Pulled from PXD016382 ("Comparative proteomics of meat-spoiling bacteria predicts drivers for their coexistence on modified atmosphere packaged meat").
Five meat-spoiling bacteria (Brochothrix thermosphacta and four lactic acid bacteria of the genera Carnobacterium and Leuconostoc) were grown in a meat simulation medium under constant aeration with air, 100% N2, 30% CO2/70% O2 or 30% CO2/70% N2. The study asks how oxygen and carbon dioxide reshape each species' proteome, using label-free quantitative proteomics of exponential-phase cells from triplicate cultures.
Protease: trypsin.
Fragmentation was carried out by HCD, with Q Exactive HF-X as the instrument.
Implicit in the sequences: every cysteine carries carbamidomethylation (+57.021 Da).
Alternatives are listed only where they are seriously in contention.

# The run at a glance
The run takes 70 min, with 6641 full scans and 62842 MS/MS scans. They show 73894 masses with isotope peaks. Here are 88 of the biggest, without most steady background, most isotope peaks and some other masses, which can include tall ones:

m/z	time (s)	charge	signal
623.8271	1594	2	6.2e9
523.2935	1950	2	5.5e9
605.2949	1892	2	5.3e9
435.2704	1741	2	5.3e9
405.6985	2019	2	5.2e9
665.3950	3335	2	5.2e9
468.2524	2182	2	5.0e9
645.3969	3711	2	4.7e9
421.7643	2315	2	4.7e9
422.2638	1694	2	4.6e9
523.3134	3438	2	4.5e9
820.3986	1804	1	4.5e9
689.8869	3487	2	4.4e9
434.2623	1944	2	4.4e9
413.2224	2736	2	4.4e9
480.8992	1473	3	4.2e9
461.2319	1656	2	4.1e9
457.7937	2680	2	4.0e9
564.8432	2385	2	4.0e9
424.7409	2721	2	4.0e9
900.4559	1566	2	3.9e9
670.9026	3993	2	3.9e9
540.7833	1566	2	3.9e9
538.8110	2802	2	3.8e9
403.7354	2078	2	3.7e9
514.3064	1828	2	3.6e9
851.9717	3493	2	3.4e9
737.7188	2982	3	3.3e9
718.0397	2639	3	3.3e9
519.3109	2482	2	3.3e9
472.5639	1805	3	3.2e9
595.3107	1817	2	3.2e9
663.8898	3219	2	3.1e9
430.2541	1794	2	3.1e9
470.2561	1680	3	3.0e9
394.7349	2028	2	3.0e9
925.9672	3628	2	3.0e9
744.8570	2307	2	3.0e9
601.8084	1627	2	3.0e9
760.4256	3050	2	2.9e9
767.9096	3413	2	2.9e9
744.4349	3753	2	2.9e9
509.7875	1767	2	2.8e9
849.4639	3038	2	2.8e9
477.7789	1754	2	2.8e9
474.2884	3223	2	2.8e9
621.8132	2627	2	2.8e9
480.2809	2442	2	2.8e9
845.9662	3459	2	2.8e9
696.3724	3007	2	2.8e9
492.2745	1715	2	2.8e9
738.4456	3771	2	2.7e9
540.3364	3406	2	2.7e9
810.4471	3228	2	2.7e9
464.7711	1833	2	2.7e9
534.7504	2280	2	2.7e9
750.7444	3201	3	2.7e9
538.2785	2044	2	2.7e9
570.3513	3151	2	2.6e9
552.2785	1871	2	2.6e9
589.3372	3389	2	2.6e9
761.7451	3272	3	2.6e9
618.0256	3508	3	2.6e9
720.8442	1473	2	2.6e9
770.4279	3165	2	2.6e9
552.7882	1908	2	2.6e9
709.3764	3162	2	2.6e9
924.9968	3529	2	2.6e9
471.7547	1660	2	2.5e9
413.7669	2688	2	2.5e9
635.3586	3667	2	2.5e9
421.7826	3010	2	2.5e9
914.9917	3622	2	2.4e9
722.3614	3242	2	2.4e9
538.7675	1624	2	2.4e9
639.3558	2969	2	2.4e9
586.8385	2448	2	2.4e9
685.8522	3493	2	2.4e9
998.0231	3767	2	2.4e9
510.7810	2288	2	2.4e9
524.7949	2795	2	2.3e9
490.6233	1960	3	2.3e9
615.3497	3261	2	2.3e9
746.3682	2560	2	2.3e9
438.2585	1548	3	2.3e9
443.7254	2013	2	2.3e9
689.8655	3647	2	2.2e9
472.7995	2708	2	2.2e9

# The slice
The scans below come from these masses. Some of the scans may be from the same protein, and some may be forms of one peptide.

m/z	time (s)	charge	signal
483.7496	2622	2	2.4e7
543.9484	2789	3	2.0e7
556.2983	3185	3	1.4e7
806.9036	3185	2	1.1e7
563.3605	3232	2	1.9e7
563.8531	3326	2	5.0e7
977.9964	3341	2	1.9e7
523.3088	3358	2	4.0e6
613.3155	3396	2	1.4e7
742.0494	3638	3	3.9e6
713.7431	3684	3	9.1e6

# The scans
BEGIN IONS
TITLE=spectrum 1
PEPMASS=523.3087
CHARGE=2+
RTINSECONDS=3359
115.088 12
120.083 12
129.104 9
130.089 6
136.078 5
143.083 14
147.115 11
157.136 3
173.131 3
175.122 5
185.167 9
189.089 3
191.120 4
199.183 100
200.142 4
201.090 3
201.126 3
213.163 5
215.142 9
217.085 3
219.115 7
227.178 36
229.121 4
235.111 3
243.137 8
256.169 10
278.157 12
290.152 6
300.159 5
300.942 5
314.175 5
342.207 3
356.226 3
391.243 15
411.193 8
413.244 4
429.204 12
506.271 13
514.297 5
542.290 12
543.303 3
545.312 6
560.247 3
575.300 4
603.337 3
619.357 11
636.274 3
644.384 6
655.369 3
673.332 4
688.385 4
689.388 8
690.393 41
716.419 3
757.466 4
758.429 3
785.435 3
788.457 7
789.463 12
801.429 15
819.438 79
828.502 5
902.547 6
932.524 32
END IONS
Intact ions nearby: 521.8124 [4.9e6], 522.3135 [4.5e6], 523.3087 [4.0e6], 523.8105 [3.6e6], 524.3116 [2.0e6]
Top hit: ILEALDLMK
Reliability: 0.99
Fragment ions: a2 (199.183); y7 (819.438); y6 (690.393); b2 (227.178); y8 (932.524); y3 (391.243); y7-H2O (801.429); y4 (506.271); internal EALD (429.204); y2 (278.157); y1 (147.115); y5 (619.357); internal LE-CO (215.142); y1-H2O (129.104); internal LE (243.137); y1-NH3 (130.089); internal ALD (300.159); internal LEA (314.175); internal ALDL (413.244); internal LD (229.121); internal LDL (342.207); internal LD-CO (201.126); b6 (655.369); b3 (356.226); internal EA (201.090)

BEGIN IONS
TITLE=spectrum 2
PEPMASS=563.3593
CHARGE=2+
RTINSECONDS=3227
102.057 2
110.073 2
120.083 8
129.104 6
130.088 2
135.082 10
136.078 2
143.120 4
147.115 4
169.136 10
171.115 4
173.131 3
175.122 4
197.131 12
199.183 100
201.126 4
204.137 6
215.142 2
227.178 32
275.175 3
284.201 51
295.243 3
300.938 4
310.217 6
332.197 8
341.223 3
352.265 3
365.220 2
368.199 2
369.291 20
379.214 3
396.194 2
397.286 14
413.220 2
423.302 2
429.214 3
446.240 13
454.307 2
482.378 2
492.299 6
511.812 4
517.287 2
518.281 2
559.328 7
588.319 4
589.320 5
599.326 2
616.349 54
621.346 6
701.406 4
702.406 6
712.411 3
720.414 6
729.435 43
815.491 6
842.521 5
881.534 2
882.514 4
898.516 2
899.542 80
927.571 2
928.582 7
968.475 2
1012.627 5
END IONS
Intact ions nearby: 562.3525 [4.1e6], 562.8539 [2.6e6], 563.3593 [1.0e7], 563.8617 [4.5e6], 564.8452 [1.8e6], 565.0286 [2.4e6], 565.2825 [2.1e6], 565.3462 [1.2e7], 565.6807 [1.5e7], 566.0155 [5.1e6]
Top hit: LIGLIGLNGAGK
Reliability: 0.99
Fragment ions: a2 (199.183); y10 (899.542); y7 (616.349); b3 (284.201); y8 (729.435); b2 (227.178); a4 (369.291); b4 (397.286); y5 (446.240); y4 (332.197); y6 (559.328); y1-H2O (129.104); y2 (204.137); y9 (842.521); y11 (1012.627); y10-NH3 (882.514); internal IG-CO (143.120); y1 (147.115); internal IG (171.115); internal GLIG (341.223); y3 (275.175); y5-NH3 (429.214); y8-NH3 (712.411); y8++ (365.220); y7-NH3 (599.326); y1-NH3 (130.088)

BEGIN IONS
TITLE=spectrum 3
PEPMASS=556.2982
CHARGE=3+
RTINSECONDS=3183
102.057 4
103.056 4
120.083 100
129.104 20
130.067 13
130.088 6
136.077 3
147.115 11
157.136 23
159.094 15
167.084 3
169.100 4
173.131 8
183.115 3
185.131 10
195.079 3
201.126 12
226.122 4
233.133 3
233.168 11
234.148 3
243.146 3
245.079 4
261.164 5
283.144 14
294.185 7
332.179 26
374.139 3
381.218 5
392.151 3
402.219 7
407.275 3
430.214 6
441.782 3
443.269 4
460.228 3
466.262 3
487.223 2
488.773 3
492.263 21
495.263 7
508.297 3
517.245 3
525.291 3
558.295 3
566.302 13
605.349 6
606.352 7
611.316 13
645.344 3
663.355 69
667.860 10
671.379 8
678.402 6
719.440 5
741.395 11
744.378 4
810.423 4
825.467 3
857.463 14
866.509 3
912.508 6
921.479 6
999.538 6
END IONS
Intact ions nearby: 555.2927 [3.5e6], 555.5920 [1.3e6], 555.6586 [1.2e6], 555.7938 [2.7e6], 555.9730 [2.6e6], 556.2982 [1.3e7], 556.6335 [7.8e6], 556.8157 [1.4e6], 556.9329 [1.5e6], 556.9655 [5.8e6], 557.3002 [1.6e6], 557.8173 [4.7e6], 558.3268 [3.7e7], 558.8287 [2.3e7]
Top hit: LSNKLDWFPANFSK
Reliability: 0.99
Fragment ions: imm F (120.083); y6 (663.355); y6++ (332.179); y1-H2O (129.104); imm W (159.094); b7 (857.463); internal PAN (283.144); y5 (566.302); b2 (201.126); y1 (147.115); y11-H2O++ (667.860); b6 (671.379); a2 (173.131); y4 (495.263); internal FPAN (430.214); y1-NH3 (130.088); y3 (381.218); b4 (443.269); y7 (810.423); internal PA (169.100); y2 (234.148); internal PANFS (517.245); b2-H2O (183.115); y6-H2O (645.344); internal NK (243.146)

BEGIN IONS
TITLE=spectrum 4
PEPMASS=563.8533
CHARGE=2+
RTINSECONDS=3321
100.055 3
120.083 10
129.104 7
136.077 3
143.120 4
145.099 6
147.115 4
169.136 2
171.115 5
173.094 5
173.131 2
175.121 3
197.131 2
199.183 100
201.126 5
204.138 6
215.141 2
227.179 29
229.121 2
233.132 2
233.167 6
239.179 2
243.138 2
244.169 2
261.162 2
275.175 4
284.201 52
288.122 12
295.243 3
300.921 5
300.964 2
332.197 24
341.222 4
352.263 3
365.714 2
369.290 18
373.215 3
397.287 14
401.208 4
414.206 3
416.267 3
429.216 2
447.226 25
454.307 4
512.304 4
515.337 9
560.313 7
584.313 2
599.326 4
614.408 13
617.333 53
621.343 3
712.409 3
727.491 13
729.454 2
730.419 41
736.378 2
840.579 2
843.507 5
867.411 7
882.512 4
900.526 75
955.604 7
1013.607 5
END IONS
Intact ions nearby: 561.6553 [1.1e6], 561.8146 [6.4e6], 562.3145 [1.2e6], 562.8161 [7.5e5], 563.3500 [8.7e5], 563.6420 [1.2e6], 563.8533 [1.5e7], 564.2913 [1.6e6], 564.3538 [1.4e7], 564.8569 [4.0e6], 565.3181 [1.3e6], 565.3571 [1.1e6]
Relative to scan 2, the neutral mass is about 0.99 Da heavier. Shared peaks include scan 2's b2, b3, b4, y1, y2, y3 and y4. Shifted by that mass, divided by the ion's charge: scan 2's y5 to 447.226, y6 to 560.313, y7 to 617.333, y8 to 730.419, y8++ to 365.714.
Top hit: LIGLIGLN(deam)GAGK
Reliability: 0.99
Fragment ions: a2 (199.183); y10 (900.526); y7 (617.333); b3 (284.201); y8 (730.419); b2 (227.179); y5 (447.226); y4 (332.197); a4 (369.290); b4 (397.287); y6 (560.313); y1-H2O (129.104); y2 (204.138); internal LN(deam)-CO (201.126); internal IG (171.115); y9 (843.507); y11 (1013.607); y1 (147.115); internal IG-CO (143.120); y3 (275.175); internal GLIG (341.222); y8++ (365.714); internal LN(deam) (229.121)

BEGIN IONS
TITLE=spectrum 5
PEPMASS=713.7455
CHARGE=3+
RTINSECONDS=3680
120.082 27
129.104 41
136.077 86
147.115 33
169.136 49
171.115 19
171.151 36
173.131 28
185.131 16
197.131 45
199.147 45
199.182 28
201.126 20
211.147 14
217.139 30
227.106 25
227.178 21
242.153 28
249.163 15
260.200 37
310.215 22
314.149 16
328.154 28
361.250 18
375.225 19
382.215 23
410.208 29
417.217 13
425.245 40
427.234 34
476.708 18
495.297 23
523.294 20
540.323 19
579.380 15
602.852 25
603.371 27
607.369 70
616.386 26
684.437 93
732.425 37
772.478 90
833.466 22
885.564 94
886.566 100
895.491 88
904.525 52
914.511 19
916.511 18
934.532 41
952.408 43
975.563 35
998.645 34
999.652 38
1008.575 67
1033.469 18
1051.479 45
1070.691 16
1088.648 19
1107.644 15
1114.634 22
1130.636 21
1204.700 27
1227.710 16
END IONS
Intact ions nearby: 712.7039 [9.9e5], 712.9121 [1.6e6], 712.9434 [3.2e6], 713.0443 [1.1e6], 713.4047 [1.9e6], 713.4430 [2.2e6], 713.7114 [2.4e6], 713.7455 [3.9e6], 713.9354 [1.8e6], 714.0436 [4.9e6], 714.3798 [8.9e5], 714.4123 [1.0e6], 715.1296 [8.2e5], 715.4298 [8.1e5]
Top hit: KFAFIPETPVLYEELTLK isolated at M+1
Reliability: 0.99
Fragment ions: y7 (895.491); imm Y (136.077); b5 (607.369); y8 (1008.575); y1-H2O (129.104); y6 (732.425); y2 (260.200); y1 (147.115); internal PET (328.154); y10 (1204.700); imm F (120.082); y10++ (602.852); b7 (833.466); internal PVL (310.215); b10 (1130.636); y3 (361.250); b8-H2O (916.511); y9 (1107.644)

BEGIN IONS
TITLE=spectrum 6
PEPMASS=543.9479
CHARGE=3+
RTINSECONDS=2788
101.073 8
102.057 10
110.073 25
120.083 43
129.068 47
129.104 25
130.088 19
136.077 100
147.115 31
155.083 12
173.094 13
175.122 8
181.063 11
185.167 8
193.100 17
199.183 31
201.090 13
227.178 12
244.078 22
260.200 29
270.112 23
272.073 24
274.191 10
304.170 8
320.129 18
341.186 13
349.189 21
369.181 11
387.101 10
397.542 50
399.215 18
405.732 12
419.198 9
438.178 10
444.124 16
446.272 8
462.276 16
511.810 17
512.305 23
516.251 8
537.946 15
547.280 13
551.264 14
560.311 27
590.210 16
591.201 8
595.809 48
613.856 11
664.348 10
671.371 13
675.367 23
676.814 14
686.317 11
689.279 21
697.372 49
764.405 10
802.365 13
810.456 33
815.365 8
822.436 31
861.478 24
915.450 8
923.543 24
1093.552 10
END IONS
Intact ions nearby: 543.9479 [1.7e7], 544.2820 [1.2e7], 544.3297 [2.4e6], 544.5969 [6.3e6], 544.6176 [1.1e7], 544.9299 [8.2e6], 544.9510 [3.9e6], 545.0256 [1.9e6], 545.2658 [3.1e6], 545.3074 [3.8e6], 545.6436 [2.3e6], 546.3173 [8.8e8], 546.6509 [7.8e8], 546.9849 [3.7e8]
Top hit: QCDGFVLLHNGEIK
Reliability: 0.99
Fragment ions: y6 (697.372); imm F (120.083); y7 (810.456); y1 (147.115); internal LL-CO (199.183); y2 (260.200); y5 (560.311); imm H (110.073); y1-H2O (129.104); y8 (923.543); b2-NH3 (272.073); b6-H2O (689.279); y6++ (349.189); y1-NH3 (130.088); internal DGF (320.129); y9++ (511.810); b5-H2O (590.210); y8++ (462.276); b4-NH3 (444.124); precursor-H2O+++ (537.946); b12-H2O++ (676.814); b7-H2O (802.365); y12++ (671.371); internal LL (227.178); y7++ (405.732); y11++ (613.856); internal HNGE (438.178); b3-NH3 (387.101); imm E (102.057); internal DGFV (419.198); y4 (446.272); a1 (101.073); internal GFV (304.170); b8-H2O (915.450)

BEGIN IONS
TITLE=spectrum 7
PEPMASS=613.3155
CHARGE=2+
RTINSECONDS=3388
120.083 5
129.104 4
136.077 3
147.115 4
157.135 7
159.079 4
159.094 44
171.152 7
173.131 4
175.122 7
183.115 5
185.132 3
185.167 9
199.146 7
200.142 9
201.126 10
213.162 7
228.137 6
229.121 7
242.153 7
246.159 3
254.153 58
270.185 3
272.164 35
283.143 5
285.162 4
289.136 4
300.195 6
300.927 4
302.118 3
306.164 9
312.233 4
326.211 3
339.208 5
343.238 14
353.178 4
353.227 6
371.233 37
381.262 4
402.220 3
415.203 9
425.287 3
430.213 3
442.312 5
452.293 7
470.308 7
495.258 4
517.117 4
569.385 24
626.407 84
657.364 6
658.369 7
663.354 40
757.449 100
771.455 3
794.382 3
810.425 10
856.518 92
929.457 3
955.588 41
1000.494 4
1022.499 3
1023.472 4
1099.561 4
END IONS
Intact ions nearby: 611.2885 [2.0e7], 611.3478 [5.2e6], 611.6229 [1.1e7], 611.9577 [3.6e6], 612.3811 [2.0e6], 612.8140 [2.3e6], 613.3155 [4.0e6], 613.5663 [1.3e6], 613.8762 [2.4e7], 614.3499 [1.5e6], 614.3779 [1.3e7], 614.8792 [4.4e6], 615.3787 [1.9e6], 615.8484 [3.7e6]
Top hit: LDWFPANFSK isolated at M+1
Reliability: 0.60
Alternatives: something else - 0.40
Fragment ions: imm W (159.094); y6 (663.354); a2 (201.126); y7 (810.425); b3 (415.203); b2 (229.121); imm F (120.083); y4 (495.258); y1 (147.115); y1-H2O (129.104)

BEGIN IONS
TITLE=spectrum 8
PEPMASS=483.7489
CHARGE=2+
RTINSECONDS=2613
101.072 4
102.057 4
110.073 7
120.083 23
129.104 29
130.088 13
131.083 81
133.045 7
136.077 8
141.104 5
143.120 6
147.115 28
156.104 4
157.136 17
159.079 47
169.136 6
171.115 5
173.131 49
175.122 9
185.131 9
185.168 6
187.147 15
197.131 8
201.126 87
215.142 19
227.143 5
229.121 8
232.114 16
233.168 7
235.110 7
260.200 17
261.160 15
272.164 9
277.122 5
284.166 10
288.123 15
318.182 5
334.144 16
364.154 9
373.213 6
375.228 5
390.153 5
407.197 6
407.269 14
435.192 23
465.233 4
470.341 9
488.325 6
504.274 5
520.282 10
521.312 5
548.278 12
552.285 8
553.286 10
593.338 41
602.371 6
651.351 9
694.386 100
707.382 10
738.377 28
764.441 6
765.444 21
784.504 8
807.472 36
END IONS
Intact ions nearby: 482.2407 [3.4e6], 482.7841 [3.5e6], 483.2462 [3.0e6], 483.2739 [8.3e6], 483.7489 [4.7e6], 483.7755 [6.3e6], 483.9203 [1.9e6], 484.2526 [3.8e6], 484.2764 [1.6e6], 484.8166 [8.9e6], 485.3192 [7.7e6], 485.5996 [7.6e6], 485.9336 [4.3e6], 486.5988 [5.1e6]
Top hit: DISFEVEK
Reliability: 0.95
Fragment ions: a2 (201.126); y1-H2O (129.104); y6 (738.377); y1 (147.115); imm F (120.083); y1-NH3 (130.088); b2 (229.121); y4 (504.274); y3 (375.228); imm E (102.057)

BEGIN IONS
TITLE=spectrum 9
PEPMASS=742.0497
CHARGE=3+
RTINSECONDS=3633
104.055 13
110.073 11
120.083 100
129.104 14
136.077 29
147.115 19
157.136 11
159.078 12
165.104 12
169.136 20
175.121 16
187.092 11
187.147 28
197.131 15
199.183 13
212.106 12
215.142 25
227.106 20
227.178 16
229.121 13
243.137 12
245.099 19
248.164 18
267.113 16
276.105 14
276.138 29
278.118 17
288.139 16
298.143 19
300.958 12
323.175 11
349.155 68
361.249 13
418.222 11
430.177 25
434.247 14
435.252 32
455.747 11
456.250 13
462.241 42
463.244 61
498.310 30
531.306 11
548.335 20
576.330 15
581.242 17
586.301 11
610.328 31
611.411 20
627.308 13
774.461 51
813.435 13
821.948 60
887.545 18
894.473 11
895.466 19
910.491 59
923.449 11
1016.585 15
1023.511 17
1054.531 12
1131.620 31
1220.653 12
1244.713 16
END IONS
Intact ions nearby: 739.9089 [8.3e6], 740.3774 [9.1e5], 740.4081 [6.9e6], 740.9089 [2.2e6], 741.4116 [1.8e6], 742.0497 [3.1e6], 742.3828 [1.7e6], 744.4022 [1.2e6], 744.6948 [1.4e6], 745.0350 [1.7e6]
Top hit: ASFQM(ox)PEATLDEIYIHLTK isolated at M+1
Reliability: 0.99
Fragment ions: imm F (120.083); y14++ (821.948); y6 (774.461); y9 (1131.620); y4 (498.310); imm Y (136.077); y15++ (895.466); y1 (147.115); internal PEA (298.143); y7 (887.545); y2 (248.164); b5 (581.242); b3-H2O (288.139); y10 (1244.713); y8 (1016.585); y1-H2O (129.104); internal PEATLD (627.308); imm M (104.055); y14-NH3++ (813.435); y3 (361.249); b2 (159.078); imm H (110.073)

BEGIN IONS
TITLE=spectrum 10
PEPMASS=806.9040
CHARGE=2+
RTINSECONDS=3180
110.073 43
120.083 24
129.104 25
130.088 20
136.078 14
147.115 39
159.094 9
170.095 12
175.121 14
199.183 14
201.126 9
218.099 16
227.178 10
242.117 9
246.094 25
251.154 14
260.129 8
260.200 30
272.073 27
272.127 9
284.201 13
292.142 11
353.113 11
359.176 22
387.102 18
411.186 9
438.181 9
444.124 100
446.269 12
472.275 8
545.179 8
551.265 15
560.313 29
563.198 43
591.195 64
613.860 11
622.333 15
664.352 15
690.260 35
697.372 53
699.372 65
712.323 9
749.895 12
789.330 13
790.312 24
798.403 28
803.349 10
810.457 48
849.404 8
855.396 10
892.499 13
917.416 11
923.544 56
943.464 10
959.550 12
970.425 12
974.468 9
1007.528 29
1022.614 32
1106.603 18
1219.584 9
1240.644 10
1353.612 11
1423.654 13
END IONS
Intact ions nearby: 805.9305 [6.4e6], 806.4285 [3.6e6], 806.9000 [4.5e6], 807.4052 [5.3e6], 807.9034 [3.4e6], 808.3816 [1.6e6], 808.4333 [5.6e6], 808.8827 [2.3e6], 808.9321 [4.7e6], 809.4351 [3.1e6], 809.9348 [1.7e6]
Against scan 6, the neutral mass is about 17.03 Da lighter. Recurring here: that scan's y1, y2, y4, y5, y6, y7, y8 and y11++.
Top hit: (pyro)-QCDGFVLLHNGEIK
Reliability: 0.99
Fragment ions: b4 (444.124); b5 (591.195); y8 (923.544); y6 (697.372); y7 (810.457); a5 (563.198); imm H (110.073); y1 (147.115); b6 (690.260); y9 (1022.614); y2 (260.200); y5 (560.313); b2 (272.073); y1-H2O (129.104); imm F (120.083); y1-NH3 (130.088); b3 (387.102); internal LL-CO (199.183); internal LH (251.154); y4 (446.269); b12 (1353.612); y11++ (613.860); b7 (803.349); internal LL (227.178); internal HNGE (438.181)

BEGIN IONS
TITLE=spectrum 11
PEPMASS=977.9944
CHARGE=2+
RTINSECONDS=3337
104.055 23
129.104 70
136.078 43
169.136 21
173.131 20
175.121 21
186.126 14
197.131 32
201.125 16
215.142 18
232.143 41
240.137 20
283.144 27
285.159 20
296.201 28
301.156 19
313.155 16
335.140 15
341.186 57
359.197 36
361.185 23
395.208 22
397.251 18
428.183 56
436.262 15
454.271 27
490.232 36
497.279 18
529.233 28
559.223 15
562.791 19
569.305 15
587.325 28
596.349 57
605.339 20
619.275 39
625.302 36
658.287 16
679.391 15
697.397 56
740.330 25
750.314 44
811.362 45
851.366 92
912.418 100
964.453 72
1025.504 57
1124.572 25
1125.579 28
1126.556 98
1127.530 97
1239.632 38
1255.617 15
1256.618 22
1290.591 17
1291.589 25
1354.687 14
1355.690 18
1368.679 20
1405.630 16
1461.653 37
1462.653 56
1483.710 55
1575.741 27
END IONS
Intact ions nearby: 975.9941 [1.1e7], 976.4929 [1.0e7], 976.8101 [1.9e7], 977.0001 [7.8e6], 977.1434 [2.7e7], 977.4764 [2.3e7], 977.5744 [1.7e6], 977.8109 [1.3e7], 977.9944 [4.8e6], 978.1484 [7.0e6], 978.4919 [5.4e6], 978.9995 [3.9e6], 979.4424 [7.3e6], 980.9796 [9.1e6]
Top hit: GSITIDELTLTADTEGYR
Reliability: 0.99
Fragment ions: y8 (912.418); y10 (1126.556); y9 (1025.504); b4-H2O (341.186); y13 (1483.710); y7 (811.362); imm Y (136.078); y11 (1239.632); y5 (625.302); b4 (359.197); b5-H2O (454.271); y6 (740.330); y3 (395.208); y1 (175.121); y12 (1368.679); b3-H2O (240.137); b6-H2O (569.305)
Likely also present: DGKPVVTPSQDMVLGNYYLTMEEEGR/3 at m/z 976.81, with y2 (232.143); b3 (301.156); y3 (361.185); y4 (490.232); b5 (497.279); b6 (596.349); y5 (619.275); b7 (697.397); y6 (750.314); y7 (851.366); y8 (964.453); b11 (1124.572); b12 (1255.617); y10 (1290.591); b13 (1354.687); y12 (1461.653)

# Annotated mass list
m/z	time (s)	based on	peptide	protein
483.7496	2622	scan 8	DISFEVEK	ABC transporter ATP-binding protein (A0AAW9K777)
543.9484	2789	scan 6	QCDGFVLLHNGEIK	ABC transporter ATP-binding protein (A0AAW9K777)
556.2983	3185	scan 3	LSNKLDWFPANFSK	ABC transporter ATP-binding protein (A0AAW9K777)
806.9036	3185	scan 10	(pyro)-QCDGFVLLHNGEIK	ABC transporter ATP-binding protein (A0AAW9K777)
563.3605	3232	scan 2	LIGLIGLNGAGK	ABC transporter ATP-binding protein (A0AAW9K777)
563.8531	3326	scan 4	LIGLIGLN(deam)GAGK	ABC transporter ATP-binding protein (A0AAW9K777)
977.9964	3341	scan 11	GSITIDELTLTADTEGYR	ABC transporter ATP-binding protein (A0AAW9K777)
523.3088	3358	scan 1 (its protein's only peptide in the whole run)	ILEALDLMK	CBS and ACT domain-containing protein (A0AAW9JX01) (rests on one peptide)
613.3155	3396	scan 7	LDWFPANFSK isolated at M+1 (uncertain)	ABC transporter ATP-binding protein (A0AAW9K777), if the peptide is right
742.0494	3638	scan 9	ASFQM(ox)PEATLDEIYIHLTK isolated at M+1	ABC transporter ATP-binding protein (A0AAW9K777)
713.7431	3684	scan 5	KFAFIPETPVLYEELTLK isolated at M+1	ABC transporter ATP-binding protein (A0AAW9K777)

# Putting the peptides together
- Scans 2, 3, 4, 5, 6, 8, 9, 10 and 11: 7 peptides of ABC transporter ATP-binding protein (RAK27_15620, A0AAW9K777). These scans cover residues 20-27, 30-41, 57-74, 76-93, 123-136, 199-212 and 222-240 of its 249 residues. Scan 7 may belong here too.